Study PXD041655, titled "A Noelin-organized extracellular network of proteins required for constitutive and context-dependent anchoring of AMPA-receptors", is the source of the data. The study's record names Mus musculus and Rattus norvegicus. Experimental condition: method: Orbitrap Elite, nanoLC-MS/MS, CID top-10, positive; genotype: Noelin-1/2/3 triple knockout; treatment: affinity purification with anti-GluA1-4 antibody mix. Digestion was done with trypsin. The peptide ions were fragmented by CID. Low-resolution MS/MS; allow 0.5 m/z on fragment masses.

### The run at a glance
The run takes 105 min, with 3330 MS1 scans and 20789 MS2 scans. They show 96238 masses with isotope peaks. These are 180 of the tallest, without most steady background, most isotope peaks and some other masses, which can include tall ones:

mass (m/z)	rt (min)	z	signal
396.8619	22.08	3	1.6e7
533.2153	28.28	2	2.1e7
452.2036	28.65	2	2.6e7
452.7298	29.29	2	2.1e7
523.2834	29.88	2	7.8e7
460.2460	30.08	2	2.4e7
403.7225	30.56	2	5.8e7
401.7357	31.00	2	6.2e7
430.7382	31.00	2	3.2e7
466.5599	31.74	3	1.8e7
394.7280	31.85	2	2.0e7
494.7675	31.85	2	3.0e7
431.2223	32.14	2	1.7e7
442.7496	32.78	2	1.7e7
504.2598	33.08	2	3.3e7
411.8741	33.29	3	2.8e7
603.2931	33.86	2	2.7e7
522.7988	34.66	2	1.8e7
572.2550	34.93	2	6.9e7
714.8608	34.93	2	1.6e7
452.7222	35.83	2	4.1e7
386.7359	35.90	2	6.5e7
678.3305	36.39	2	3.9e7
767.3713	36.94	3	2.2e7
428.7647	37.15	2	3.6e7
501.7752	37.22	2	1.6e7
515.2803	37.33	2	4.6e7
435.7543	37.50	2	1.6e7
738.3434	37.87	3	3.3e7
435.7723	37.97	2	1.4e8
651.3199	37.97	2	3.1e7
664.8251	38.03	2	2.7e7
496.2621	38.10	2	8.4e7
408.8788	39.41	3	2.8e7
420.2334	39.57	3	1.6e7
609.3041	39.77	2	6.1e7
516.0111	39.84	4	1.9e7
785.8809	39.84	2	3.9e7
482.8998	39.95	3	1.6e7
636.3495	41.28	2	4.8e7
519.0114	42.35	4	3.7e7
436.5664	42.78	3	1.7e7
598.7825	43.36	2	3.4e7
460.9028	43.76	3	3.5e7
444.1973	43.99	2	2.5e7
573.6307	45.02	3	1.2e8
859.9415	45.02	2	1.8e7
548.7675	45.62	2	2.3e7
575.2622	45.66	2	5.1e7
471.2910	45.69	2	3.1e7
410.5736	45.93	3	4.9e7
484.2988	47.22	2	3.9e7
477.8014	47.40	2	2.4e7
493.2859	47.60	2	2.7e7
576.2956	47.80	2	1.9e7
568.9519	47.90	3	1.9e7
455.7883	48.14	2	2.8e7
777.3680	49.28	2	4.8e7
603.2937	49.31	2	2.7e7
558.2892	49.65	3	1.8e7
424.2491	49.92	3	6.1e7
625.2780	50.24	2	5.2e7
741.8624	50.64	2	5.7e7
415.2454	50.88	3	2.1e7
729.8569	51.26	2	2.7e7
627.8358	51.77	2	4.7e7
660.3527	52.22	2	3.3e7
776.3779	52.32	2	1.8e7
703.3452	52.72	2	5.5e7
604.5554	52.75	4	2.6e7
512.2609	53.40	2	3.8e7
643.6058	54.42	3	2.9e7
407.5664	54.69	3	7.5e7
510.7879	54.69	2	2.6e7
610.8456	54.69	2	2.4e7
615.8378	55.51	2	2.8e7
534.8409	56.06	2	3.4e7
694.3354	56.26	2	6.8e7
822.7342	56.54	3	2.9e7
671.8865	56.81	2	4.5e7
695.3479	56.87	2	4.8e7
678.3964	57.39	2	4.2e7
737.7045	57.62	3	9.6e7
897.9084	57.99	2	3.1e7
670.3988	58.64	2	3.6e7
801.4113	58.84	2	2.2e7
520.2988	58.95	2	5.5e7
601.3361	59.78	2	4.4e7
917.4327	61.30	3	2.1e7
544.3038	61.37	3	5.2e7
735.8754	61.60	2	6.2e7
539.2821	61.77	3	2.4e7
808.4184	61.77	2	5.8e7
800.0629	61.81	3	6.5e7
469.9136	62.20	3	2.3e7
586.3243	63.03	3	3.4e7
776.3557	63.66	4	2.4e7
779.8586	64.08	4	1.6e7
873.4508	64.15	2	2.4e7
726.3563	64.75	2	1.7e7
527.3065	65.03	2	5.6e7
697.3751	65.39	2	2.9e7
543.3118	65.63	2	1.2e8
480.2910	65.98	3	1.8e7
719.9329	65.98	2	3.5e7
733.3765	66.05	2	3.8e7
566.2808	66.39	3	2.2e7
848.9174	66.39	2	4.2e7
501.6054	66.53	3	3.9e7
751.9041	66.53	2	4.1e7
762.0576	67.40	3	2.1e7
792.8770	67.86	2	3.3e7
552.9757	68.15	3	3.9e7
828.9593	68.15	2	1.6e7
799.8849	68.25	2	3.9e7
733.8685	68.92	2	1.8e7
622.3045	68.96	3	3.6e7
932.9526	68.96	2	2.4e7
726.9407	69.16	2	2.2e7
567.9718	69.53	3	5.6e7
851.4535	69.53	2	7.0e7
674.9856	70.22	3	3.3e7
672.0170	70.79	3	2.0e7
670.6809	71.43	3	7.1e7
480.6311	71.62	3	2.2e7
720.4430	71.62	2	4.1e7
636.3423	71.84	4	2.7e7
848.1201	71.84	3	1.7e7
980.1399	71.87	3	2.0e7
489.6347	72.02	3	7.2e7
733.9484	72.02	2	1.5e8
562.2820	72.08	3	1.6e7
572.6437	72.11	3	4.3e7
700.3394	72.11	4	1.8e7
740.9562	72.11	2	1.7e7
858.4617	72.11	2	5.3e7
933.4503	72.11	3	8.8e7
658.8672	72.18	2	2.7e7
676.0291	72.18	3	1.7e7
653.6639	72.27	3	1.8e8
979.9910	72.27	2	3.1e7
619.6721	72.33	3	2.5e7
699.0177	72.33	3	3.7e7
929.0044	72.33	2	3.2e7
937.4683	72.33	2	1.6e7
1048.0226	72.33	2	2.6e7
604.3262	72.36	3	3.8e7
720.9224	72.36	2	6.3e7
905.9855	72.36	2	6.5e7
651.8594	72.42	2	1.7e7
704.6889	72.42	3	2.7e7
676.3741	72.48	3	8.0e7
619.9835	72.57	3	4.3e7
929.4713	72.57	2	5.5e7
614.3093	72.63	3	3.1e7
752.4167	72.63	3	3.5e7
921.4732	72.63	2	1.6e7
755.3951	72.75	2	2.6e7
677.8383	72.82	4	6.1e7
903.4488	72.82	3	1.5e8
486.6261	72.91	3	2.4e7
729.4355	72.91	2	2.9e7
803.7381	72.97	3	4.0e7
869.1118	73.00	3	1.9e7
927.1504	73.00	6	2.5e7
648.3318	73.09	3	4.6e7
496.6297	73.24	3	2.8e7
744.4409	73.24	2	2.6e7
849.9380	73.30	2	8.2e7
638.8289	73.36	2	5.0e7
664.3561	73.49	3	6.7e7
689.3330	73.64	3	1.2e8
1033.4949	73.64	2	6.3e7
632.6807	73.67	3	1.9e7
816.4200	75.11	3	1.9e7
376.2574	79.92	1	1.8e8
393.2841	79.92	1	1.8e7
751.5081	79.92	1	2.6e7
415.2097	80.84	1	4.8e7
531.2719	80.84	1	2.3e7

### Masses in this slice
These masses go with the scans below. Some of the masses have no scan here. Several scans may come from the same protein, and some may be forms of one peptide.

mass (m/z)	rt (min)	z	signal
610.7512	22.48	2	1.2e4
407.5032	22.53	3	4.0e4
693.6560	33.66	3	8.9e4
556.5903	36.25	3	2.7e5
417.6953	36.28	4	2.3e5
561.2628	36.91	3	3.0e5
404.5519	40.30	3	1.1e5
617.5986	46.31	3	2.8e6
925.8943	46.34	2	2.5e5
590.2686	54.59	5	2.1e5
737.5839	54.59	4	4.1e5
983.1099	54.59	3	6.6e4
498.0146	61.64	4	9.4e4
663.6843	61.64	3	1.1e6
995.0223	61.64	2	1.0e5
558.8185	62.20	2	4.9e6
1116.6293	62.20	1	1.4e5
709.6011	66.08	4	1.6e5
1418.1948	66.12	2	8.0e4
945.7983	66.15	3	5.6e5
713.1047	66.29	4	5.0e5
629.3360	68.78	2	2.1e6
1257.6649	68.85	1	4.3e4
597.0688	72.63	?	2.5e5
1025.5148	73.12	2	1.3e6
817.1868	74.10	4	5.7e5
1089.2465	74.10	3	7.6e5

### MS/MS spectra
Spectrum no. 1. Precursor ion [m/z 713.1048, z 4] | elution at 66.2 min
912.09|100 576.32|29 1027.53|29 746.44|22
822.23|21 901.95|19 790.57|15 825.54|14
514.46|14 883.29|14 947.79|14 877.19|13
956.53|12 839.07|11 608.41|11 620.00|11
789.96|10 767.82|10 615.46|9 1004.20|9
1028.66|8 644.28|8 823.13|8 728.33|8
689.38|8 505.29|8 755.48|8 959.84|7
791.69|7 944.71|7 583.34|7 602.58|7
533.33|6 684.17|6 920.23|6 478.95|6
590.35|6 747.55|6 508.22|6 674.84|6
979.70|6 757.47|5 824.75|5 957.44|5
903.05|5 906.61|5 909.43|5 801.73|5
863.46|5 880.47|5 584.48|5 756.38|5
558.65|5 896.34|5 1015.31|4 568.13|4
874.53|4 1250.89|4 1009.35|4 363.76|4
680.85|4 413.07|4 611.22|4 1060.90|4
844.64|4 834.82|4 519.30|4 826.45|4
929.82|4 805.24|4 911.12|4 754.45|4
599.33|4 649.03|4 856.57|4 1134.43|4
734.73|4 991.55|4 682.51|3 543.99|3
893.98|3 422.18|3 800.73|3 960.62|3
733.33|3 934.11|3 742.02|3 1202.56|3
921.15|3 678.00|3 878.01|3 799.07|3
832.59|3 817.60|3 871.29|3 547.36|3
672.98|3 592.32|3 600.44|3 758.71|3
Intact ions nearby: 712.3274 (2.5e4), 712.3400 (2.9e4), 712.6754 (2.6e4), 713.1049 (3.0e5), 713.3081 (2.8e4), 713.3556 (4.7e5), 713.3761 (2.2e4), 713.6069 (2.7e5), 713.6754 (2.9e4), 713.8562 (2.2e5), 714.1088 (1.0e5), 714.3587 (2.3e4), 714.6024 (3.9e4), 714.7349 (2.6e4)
Hits: no peptide assigned

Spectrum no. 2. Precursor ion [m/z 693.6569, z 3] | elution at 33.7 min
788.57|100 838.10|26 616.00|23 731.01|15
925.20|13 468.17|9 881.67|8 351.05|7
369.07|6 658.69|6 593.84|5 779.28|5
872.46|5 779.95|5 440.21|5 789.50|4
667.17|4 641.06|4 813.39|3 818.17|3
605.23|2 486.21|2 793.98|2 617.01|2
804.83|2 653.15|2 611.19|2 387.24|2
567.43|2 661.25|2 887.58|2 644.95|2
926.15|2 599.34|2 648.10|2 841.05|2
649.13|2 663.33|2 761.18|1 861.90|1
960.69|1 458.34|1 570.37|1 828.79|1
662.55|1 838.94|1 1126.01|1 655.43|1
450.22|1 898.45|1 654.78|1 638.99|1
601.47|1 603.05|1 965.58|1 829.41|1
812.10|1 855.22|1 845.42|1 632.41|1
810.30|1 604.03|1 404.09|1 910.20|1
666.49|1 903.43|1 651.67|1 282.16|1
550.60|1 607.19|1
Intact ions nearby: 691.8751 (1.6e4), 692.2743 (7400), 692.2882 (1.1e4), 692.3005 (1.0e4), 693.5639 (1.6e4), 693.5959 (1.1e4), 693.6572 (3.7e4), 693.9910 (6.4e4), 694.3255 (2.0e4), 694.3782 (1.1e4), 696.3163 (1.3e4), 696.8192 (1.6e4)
Hits:
1. ETSSVDTEPGLEDSKEEVK (prob. 90%)
Fragment matches: 387.24 is b4-H2O, 616.00 is y11++, 731.01 is y13++, 788.57 is y14++ or b15++, 838.10 is y15++, 872.46 is y16-H2O++, 881.67 is y16++, 925.20 is y17++

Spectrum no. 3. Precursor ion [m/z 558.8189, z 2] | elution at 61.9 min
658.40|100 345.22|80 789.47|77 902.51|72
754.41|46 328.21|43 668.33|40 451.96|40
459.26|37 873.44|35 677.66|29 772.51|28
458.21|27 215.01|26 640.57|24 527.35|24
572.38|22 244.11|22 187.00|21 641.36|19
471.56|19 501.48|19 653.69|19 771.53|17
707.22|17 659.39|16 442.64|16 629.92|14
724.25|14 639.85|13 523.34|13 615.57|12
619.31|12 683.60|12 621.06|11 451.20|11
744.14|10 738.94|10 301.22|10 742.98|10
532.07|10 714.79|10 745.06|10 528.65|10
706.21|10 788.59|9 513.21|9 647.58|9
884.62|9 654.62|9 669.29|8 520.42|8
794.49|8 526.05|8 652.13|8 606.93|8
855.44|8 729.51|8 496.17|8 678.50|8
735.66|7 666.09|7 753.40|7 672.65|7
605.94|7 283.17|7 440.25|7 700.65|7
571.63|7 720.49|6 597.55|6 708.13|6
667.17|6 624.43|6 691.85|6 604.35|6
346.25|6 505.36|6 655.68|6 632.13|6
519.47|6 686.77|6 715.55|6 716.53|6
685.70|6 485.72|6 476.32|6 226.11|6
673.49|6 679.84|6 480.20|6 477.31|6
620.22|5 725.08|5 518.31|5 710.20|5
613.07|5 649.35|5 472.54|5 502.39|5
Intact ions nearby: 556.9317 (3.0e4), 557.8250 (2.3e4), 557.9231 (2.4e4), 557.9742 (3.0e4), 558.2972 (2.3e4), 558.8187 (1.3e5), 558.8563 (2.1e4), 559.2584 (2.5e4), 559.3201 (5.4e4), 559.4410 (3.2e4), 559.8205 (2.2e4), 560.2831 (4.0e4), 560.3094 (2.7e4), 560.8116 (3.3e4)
Hits:
1. DVLMISLTPK (prob. 99%)
Fragment matches: 187.00 is a2, 215.01 is b2, 226.11 is y2-H2O, 244.11 is y2, 328.21 is b3, 345.22 is y3, 440.25 is y4-H2O, 451.96 is y8++, 458.21 is y4, 459.26 is b4, 501.48 is y9++, 527.35 is y5-H2O, 572.38 is b5, 658.40 is y6, 754.41 is b7-H2O, 772.51 is b7, 789.47 is y7, 855.44 is b8-H2O, 873.44 is b8, 902.51 is y8

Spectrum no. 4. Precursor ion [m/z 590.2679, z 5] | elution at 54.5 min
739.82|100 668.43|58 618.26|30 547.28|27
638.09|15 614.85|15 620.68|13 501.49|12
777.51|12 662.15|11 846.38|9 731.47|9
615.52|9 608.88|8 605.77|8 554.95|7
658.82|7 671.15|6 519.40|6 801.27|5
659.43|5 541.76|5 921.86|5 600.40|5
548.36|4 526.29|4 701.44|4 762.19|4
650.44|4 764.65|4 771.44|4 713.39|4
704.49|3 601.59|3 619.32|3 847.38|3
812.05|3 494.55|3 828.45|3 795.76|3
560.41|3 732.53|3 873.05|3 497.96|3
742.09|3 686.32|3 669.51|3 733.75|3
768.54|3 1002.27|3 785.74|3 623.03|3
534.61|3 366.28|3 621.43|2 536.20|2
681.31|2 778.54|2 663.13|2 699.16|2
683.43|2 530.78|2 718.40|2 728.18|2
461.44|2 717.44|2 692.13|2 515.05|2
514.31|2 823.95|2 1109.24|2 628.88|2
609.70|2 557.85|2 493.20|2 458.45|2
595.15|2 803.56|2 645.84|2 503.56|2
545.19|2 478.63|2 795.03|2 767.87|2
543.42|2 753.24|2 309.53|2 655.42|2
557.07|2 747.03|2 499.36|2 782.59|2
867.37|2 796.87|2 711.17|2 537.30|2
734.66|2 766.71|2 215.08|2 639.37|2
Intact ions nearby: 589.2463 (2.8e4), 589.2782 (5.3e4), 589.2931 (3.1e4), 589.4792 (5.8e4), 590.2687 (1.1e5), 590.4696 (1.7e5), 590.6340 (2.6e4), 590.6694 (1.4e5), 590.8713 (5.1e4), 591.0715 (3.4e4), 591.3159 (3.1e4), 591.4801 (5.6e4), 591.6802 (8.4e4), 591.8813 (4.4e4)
Hits:
1. KNHEMFEGNDKYEGYC[Carbamidomethyl]VDLASEIAK (prob. 99%)
Fragment matches: 547.28 is y5, 548.36 is y5 isotope, 614.85 is b15+++ or y16-H2O+++, 618.26 is y6, 619.32 is y6 isotope, 668.43 is b16+++, 713.39 is y7-H2O, 731.47 is y7, 732.53 is y7 isotope, 739.82 is b18+++, 777.51 is b19+++, 828.45 is y8-H2O, 846.38 is y8, 847.38 is y8 isotope

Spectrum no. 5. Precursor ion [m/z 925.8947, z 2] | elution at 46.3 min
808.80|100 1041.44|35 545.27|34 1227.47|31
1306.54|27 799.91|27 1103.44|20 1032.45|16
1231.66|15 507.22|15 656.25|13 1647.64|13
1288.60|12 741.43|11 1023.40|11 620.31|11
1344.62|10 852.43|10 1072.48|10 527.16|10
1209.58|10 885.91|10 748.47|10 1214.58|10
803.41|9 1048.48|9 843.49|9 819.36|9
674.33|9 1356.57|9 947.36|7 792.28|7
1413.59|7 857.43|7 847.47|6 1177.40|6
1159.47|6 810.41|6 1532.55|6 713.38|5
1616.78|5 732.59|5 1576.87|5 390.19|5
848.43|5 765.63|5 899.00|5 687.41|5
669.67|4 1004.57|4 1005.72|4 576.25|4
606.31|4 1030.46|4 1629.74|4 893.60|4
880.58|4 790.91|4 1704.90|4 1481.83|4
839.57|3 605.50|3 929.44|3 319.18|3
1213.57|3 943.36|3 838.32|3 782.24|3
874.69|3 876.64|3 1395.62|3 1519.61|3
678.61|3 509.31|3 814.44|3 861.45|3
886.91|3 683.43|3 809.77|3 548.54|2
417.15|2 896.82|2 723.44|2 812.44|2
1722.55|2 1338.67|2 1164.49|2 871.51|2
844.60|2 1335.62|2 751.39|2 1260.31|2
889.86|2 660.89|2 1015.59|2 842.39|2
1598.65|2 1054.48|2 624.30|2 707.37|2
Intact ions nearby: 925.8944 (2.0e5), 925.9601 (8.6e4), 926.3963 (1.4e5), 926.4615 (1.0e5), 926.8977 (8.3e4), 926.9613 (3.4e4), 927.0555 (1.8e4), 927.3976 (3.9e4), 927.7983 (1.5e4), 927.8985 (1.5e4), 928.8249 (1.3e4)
Hits:
1. FSPYEWHTEEPEDGK (prob. 99%)
Fragment matches: 319.18 is y3, 527.16 is y5-H2O, 545.27 is y5, 606.31 is b5-H2O, 624.30 is b5, 656.25 is y6-H2O, 674.33 is y6, 792.28 is b6-H2O, 799.91 is y13-H2O++, 803.41 is y7, 808.80 is y13++, 810.41 is b6, 843.49 is y14-H2O++, 852.43 is y14++, 929.44 is b7-H2O, 947.36 is b7, 1023.40 is y9-H2O, 1030.46 is b8-H2O, 1041.44 is y9, 1048.48 is b8, 1159.47 is b9-H2O, 1177.40 is b9, 1209.58 is y10-H2O, 1227.47 is y10, 1288.60 is b10-H2O, 1306.54 is b10, 1356.57 is y11, 1519.61 is y12, 1532.55 is b12, 1598.65 is y13-H2O, 1616.78 is y13, 1629.74 is b13-H2O, 1647.64 is b13

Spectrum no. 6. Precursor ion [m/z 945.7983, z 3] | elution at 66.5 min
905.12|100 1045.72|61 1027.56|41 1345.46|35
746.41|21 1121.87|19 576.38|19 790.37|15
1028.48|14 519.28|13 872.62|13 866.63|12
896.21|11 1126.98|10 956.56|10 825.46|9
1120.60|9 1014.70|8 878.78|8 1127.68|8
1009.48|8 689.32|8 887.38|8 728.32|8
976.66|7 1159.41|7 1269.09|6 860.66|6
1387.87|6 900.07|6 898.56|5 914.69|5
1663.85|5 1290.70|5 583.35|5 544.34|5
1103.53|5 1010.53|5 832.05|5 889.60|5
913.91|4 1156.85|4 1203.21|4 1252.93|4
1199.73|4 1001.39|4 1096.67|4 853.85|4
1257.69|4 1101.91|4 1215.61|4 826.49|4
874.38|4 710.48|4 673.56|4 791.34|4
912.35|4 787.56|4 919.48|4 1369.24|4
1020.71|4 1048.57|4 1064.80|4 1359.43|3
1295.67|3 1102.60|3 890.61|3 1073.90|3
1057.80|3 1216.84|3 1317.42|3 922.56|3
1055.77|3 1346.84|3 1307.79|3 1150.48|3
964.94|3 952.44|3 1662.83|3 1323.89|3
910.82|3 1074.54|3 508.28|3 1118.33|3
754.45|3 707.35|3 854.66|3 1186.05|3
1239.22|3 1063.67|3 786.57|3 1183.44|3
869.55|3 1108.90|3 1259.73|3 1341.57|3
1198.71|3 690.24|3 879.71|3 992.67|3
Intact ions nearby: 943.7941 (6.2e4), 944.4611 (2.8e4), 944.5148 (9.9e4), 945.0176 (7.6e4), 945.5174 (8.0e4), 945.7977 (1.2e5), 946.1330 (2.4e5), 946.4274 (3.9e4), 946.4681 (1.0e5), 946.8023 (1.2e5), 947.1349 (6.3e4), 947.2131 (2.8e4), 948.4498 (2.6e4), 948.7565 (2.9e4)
Hits:
1. TTPPSVYPLAPGC[Carbamidomethyl]GDTTGSSVTLGC[Carbamidomethyl]LVK (prob. 99%)
Fragment matches: 519.28 is y4, 576.38 is y5, 583.35 is b6, 689.32 is y6, 690.24 is y6 isotope, 746.41 is b7, 790.37 is y7, 791.34 is y7 isotope, 825.46 is b8-H2O, 826.49 is b8-H2O isotope, 889.60 is y8, 890.61 is y8 isotope, 896.21 is y18-H2O++, 905.12 is y18++, 956.56 is b9, 976.66 is y9, 1014.70 is b21-H2O++, 1027.56 is b10, 1028.48 is b10 isotope, 1045.72 is y21++, 1063.67 is y10, 1102.60 is y11-H2O, 1120.60 is y11, 1126.98 is y22++, 1295.67 is b26++, 1341.57 is b13, 1345.46 is b27++

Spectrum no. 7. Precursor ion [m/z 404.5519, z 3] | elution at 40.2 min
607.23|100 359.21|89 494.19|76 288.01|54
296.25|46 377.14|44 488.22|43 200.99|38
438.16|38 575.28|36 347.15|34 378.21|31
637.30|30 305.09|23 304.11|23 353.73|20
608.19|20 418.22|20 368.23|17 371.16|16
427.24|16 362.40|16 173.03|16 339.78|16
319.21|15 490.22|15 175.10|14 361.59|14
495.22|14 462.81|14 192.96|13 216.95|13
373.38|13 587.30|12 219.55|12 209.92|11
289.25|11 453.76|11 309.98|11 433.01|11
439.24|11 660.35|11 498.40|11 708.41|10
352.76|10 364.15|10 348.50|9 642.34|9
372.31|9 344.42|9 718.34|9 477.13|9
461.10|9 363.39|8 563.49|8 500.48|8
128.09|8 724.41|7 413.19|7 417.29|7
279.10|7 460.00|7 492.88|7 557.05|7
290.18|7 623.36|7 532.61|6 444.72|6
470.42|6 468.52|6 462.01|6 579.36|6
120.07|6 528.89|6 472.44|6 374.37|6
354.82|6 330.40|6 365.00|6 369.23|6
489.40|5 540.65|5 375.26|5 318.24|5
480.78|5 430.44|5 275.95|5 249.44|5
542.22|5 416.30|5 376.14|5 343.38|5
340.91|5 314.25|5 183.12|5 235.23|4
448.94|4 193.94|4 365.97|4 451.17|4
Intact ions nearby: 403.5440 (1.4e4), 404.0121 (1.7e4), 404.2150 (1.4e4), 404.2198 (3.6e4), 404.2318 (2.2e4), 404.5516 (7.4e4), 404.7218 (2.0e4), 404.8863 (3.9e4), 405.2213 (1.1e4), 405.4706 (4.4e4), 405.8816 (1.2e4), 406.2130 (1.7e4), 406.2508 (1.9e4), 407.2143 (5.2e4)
Hits:
1. M[Oxidation]KLTFSEAIR (prob. 99%)
Fragment matches: 175.10 is y1, 288.01 is y5++ or y2, 319.21 is b5++, 359.21 is y3, 361.59 is y6++, 371.16 is b3-H2O, 427.24 is b7++, 462.81 is b8++, 488.22 is y4, 489.40 is y4 isotope, 490.22 is b4, 575.28 is y5, 637.30 is b5, 724.41 is b6

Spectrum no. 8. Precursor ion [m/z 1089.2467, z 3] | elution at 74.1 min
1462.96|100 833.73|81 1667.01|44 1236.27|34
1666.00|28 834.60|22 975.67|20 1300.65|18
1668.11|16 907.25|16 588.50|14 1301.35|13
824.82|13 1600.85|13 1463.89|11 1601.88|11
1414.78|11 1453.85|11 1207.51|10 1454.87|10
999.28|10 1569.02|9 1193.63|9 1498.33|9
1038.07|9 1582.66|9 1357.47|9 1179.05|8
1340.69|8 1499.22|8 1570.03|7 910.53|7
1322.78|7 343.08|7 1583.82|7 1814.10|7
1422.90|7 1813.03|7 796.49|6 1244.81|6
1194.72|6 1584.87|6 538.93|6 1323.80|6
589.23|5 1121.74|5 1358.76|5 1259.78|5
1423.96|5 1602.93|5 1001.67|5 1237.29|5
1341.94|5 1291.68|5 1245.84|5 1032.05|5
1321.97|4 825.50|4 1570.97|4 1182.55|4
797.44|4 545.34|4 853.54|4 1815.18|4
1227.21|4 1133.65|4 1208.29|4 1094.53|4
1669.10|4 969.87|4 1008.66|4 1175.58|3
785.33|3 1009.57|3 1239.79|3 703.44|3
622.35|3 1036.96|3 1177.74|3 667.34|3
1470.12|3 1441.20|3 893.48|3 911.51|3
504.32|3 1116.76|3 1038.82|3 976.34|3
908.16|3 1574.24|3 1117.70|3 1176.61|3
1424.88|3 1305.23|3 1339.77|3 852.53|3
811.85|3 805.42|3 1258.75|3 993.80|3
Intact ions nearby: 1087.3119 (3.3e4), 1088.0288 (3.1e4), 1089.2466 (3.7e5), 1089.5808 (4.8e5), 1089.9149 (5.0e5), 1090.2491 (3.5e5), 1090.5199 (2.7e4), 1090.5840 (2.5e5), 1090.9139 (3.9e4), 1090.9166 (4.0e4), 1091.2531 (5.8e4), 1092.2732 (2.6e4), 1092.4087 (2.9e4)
Hits:
1. C[Propionamide]PAPNLEGGPSVFIFPPNIKDVLMISLTPK (prob. 70%)
Fragment matches: 545.34 is y5, 667.34 is b6, 796.49 is b7, 833.73 is y15++, 853.54 is b8, 893.48 is b9-NH3, 907.25 is y16++, 910.53 is b9, 911.51 is b9 isotope, 975.67 is y27+++, 999.28 is y28+++, 1001.67 is y9, 1094.53 is b11, 1116.76 is y10, 1175.58 is b12-H2O, 1179.05 is y21++, 1193.63 is b12, 1194.72 is b12 isotope, 1207.51 is y22++, 1244.81 is y11, 1245.84 is y11 isotope, 1300.65 is y24++, 1322.78 is b13-H2O, 1323.80 is b13-H2O isotope, 1340.69 is b13, 1569.02 is y14, 1570.03 is y14 isotope, 1600.85 is b15, 1601.88 is b15 isotope, 1666.00 is y15, 1813.03 is y16, 1814.10 is y16 isotope

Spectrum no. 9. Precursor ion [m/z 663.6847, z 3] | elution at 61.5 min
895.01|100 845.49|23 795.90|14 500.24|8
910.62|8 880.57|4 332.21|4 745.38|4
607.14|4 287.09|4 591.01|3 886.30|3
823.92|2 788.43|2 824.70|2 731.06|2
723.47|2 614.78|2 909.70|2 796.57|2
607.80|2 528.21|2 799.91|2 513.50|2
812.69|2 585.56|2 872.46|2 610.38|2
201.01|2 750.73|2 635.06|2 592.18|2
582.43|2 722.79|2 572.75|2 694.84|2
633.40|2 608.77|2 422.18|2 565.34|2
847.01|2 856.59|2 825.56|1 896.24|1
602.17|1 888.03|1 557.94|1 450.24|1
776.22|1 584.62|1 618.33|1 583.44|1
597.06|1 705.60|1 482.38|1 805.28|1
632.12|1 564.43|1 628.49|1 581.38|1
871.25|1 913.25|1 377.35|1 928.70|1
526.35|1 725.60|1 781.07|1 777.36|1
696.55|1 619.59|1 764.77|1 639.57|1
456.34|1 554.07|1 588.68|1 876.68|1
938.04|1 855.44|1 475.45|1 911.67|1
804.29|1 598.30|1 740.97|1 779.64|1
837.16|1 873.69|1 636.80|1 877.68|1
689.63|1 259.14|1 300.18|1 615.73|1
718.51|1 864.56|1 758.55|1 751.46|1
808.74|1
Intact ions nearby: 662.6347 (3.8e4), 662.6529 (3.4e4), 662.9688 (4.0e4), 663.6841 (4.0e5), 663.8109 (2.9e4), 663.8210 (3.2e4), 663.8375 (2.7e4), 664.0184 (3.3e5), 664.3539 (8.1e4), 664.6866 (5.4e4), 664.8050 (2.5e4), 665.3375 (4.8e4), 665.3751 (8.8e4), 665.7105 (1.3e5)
Hits:
1. TVVVTTIMESPYVMYKK (prob. 90%)
Fragment matches: 500.24 is b5, 745.38 is y12++, 795.90 is y13++, 845.49 is b8 or y14++, 895.01 is y15++, 910.62 is y7-H2O, 911.67 is y7-H2O isotope

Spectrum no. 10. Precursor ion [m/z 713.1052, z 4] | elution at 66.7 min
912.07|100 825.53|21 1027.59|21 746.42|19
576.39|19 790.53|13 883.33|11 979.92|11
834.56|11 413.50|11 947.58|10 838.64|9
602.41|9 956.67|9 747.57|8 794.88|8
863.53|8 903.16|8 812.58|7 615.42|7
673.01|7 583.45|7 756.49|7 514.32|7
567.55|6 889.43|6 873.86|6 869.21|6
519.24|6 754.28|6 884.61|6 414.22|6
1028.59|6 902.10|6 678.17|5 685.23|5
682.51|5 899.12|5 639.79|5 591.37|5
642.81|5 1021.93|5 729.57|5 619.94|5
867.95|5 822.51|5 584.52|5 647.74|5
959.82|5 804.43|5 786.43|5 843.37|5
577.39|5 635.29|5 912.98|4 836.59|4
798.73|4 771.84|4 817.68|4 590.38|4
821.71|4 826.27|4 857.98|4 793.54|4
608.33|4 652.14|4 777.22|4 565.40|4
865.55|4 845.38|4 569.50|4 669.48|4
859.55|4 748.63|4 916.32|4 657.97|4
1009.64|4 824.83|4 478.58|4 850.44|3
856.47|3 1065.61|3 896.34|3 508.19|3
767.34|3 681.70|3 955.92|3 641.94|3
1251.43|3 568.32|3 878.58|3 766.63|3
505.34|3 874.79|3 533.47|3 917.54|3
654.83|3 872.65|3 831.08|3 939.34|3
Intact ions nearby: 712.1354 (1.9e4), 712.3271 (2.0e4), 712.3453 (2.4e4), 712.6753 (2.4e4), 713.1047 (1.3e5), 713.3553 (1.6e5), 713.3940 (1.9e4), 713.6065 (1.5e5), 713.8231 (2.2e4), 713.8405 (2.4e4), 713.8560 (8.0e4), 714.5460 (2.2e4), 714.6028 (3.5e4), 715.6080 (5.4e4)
Hits:
1. TTPPSVYPLAPGC[Propionamide]GDTTGSSVTLGC[Carbamidomethyl]LVK (prob. 35%)
Fragment matches: 565.40 is b6-H2O, 576.39 is y5, 577.39 is y5 isotope, 583.45 is b6, 746.42 is b7, 747.57 is b7 isotope, 790.53 is y7, 825.53 is b8-H2O, 863.53 is y17++, 912.07 is y18++, 947.58 is y19++, 956.67 is b9, 1009.64 is b10-H2O, 1027.59 is b10, 1028.59 is b10 isotope

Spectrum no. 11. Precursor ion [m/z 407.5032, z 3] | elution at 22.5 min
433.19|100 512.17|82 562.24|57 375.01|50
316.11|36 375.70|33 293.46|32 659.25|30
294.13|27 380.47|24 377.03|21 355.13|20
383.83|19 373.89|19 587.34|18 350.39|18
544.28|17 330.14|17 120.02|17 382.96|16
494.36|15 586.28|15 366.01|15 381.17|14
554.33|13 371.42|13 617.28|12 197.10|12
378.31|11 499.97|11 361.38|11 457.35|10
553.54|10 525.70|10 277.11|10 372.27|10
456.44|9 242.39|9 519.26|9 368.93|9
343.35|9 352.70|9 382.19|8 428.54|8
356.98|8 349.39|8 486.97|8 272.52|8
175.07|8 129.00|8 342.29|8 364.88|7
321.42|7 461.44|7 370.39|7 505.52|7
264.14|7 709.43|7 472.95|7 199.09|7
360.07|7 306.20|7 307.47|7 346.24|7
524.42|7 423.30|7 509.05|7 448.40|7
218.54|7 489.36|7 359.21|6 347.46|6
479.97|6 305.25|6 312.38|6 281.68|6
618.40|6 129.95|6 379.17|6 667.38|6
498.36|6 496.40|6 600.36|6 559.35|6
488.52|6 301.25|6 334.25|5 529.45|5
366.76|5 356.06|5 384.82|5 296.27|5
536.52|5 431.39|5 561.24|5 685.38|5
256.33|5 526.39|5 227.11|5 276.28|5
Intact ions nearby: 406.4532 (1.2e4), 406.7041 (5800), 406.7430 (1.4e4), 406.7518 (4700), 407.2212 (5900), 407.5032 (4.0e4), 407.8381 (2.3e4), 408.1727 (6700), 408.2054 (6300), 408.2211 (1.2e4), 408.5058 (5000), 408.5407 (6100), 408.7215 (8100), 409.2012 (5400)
Hits:
1. NHEMFEGNDK (prob. 99%)
Fragment matches: 120.02 is immonium F, 330.14 is b5++, 355.13 is y6++, 381.17 is b3, 433.19 is y4, 512.17 is b4, 562.24 is y5, 659.25 is b5

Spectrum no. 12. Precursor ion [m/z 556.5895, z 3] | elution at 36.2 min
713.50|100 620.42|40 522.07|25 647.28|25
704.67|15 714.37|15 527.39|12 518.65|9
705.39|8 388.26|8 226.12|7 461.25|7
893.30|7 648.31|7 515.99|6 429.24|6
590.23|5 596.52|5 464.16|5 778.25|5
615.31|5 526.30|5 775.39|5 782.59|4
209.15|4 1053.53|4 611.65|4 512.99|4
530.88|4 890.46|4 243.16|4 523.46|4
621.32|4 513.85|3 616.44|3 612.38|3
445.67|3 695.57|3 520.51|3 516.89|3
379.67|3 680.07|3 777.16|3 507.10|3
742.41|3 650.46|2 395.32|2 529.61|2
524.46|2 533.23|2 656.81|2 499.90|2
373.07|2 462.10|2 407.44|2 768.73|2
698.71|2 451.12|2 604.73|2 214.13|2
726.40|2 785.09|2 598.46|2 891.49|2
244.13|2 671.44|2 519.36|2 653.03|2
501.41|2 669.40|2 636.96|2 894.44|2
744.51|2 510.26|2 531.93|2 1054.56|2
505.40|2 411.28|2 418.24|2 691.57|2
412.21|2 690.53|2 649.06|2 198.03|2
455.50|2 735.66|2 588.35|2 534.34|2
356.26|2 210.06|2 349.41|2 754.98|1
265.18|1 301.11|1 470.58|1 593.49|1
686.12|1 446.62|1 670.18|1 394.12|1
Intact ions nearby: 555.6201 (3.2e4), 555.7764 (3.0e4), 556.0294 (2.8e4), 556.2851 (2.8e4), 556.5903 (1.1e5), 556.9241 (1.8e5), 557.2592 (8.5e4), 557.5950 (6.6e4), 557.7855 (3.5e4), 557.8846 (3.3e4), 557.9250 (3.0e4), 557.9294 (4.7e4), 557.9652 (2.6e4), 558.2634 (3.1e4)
Hits:
1. NKWWYDKGEC[Carbamidomethyl]GPK (prob. 99%)
Fragment matches: 243.16 is b2, 388.26 is y7++, 429.24 is b3, 445.67 is y8++, 461.25 is y4, 462.10 is y4 isotope, 527.39 is y9++, 590.23 is y5, 615.31 is b4, 620.42 is y10++, 647.28 is y6, 648.31 is y6 isotope, 713.50 is y11++, 775.39 is y7, 890.46 is y8, 891.49 is y8 isotope, 893.30 is b6, 894.44 is b6 isotope, 1053.53 is y9, 1054.56 is y9 isotope

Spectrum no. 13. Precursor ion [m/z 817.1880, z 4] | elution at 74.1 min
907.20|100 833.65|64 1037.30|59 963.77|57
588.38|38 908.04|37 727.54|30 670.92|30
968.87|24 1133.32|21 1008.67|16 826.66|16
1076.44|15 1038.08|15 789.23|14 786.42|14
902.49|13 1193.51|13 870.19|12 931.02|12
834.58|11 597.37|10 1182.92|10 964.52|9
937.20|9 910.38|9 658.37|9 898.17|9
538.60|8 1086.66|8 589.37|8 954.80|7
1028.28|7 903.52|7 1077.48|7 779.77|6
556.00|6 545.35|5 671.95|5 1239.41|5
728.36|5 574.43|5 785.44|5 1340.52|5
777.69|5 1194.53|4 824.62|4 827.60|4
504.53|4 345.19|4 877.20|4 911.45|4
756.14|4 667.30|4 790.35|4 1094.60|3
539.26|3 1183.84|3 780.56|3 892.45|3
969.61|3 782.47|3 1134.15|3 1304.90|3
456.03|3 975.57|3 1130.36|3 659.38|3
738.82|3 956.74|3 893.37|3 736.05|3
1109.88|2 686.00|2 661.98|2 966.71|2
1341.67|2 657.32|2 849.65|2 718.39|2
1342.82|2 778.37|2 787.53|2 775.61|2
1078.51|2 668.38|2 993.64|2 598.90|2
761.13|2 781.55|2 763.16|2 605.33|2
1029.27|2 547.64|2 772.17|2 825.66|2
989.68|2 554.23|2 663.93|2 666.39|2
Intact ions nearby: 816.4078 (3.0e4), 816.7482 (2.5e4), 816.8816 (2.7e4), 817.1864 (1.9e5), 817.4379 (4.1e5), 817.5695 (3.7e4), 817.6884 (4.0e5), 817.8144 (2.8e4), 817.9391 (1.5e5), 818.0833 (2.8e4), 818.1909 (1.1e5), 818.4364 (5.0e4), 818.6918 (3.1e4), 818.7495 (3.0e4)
Against scan 3, this peptide measures about 2149.10 Da heavier. Recurring here: that scan's y3, y6, y7 and y8.
Hits:
1. C[Propionamide]PAPNLEGGPSVFIFPPNIKDVLMISLTPK (prob. 70%)
Fragment matches: 345.19 is y3, 545.35 is y5, 554.23 is b5, 597.37 is b12++, 658.37 is y6, 659.38 is y6 isotope, 667.30 is b6, 727.54 is b14++, 786.42 is y21+++, 789.23 is y7, 790.35 is y7 isotope, 833.65 is y15++, 898.17 is b17++ or y16-H2O++, 902.49 is y8, 903.52 is y8 isotope, 907.20 is y16++, 910.38 is b9, 911.45 is b9 isotope, 963.77 is y17++, 1037.30 is y18++, 1076.44 is b11-H2O, 1086.66 is y19++, 1094.60 is b11, 1133.32 is b21++, 1182.92 is b22++, 1193.51 is b12, 1194.53 is b12 isotope, 1340.52 is b13, 1341.67 is b13 isotope

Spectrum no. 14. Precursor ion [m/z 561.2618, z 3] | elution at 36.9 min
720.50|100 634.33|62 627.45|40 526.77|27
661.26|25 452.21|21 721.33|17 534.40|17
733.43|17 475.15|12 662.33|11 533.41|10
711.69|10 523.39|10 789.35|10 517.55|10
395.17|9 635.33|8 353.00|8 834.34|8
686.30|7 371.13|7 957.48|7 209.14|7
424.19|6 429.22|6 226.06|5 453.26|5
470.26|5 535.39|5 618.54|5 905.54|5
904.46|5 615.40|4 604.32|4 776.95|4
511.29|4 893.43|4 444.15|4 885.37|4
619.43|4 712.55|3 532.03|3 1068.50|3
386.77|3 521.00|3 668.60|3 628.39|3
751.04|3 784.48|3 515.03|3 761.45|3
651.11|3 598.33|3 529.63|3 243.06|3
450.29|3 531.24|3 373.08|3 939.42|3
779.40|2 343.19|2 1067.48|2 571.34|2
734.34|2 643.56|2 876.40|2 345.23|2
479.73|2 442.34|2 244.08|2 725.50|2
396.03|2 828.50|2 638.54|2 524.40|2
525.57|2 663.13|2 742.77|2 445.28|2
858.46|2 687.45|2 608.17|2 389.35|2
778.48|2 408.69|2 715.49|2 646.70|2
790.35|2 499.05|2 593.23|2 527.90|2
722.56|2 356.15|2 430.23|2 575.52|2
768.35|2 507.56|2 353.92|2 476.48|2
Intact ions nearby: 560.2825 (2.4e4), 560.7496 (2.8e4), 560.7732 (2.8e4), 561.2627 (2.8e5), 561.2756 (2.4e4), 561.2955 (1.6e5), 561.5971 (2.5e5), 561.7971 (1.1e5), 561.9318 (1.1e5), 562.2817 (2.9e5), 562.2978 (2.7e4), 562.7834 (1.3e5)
Compared with scan 12, this peptide measures about 14.02 Da heavier. Recurring here: that scan's b2, b3, b4 and b6. Moved by the same mass, divided by the ion's charge: that scan's y4 to 475.15, y6 to 661.26, y7 to 789.35, y7++ to 395.17, y8 to 904.46.
Hits:
1. NKWWYDKGEC[Propionamide]GPK (prob. 70%)
Fragment matches: 243.06 is b2, 395.17 is y7++, 429.22 is b3, 430.23 is b3 isotope, 475.15 is y4, 517.55 is y12-H2O+++ or y12-NH3+++, 523.39 is y12+++, 534.40 is y9++, 615.40 is b4, 627.45 is y10++, 661.26 is y6, 662.33 is y6 isotope, 720.50 is y11++, 778.48 is b5, 789.35 is y7, 790.35 is y7 isotope, 893.43 is b6, 904.46 is y8, 1067.48 is y9

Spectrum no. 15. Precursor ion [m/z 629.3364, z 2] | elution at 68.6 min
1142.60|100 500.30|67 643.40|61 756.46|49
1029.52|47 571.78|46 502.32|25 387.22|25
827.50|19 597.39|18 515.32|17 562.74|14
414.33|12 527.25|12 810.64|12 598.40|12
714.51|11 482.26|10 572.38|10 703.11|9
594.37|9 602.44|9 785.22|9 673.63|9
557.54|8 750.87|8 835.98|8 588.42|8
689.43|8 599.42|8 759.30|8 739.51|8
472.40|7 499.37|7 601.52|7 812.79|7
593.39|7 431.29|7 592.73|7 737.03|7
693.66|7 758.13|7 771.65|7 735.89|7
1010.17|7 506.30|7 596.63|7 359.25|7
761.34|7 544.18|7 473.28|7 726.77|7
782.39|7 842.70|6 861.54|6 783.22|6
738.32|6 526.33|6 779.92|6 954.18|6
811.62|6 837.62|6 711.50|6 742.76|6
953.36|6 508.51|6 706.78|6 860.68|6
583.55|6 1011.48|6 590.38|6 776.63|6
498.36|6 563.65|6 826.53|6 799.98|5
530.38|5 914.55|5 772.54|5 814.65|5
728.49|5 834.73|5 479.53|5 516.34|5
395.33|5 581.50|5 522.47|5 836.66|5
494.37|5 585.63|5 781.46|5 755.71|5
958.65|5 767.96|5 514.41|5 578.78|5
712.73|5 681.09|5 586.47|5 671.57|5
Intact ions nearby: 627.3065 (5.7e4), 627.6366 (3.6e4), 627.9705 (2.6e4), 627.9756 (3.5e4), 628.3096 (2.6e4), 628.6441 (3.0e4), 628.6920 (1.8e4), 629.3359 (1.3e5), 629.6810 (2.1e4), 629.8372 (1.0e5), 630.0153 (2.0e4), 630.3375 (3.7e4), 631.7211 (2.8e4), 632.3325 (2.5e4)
Hits:
1. QSSGLAVIASDLP (prob. 99%)
Fragment matches: 431.29 is y4, 502.32 is y5, 526.33 is b6-H2O, 527.25 is b6-NH3, 597.39 is y6-H2O, 643.40 is b7, 714.51 is y7, 739.51 is b8-NH3, 756.46 is b8, 827.50 is b9, 914.55 is b10, 1029.52 is b11, 1142.60 is b12

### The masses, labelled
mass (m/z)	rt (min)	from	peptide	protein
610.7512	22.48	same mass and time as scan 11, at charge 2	NHEMFEGNDK	Gria4
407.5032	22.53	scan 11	NHEMFEGNDK	Gria4
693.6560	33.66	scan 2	ETSSVDTEPGLEDSKEEVK	Ahi1
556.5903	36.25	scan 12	NKWWYDKGEC[Carbamidomethyl]GPK	Gria4
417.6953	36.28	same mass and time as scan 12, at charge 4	NKWWYDKGEC[Carbamidomethyl]GPK	Gria4
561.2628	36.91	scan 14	NKWWYDKGEC[Propionamide]GPK (uncertain)	Gria4, if the peptide is right
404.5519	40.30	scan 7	M[Oxidation]KLTFSEAIR	Gria4
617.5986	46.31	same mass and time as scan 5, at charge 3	FSPYEWHTEEPEDGK	Gria4
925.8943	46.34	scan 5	FSPYEWHTEEPEDGK	Gria4
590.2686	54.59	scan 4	KNHEMFEGNDKYEGYC[Carbamidomethyl]VDLASEIAK	Gria4
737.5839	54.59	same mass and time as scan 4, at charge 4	KNHEMFEGNDKYEGYC[Carbamidomethyl]VDLASEIAK	Gria4
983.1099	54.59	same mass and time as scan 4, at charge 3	KNHEMFEGNDKYEGYC[Carbamidomethyl]VDLASEIAK	Gria4
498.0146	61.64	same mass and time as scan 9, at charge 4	TVVVTTIMESPYVMYKK	Gria4
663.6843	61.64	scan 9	TVVVTTIMESPYVMYKK	Gria4
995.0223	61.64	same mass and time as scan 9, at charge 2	TVVVTTIMESPYVMYKK	Gria4
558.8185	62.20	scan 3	DVLMISLTPK	Ighg2b
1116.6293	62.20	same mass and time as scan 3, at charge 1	DVLMISLTPK	Ighg2b
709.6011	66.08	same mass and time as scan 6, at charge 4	TTPPSVYPLAPGC[Carbamidomethyl]GDTTGSSVTLGC[Carbamidomethyl]LVK	Ighg2b
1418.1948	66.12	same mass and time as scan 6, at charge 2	TTPPSVYPLAPGC[Carbamidomethyl]GDTTGSSVTLGC[Carbamidomethyl]LVK	Ighg2b
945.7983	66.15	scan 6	TTPPSVYPLAPGC[Carbamidomethyl]GDTTGSSVTLGC[Carbamidomethyl]LVK	Ighg2b
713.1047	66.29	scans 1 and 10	TTPPSVYPLAPGC[Propionamide]GDTTGSSVTLGC[Carbamidomethyl]LVK (only a guess)	Ighg2b, if the peptide is right
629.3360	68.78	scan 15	QSSGLAVIASDLP	Gria4
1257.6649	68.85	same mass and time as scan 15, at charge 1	QSSGLAVIASDLP	Gria4
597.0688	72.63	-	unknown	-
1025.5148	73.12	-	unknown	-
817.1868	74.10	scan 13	C[Propionamide]PAPNLEGGPSVFIFPPNIKDVLMISLTPK (uncertain)	Ighg2b, if the peptide is right
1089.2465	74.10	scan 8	C[Propionamide]PAPNLEGGPSVFIFPPNIKDVLMISLTPK (uncertain)	Ighg2b, if the peptide is right

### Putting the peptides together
- Scans 3 and 6: 2 peptides of Immunoglobulin heavy constant gamma 2B (Ighg2b, P01867). These scans cover residues 2-29 and 137-146 of its 404 residues. Scans 8, 10 and 13 may belong here too.
- Scans 4, 5, 7, 9, 11, 12 and 15: 7 peptides of Glutamate receptor 4 (Gria4, Q9Z2W8). These scans cover residues 416-456, 568-582, 786-798, 847-856 and 890-902 of its 902 residues. Scan 14 may belong here too.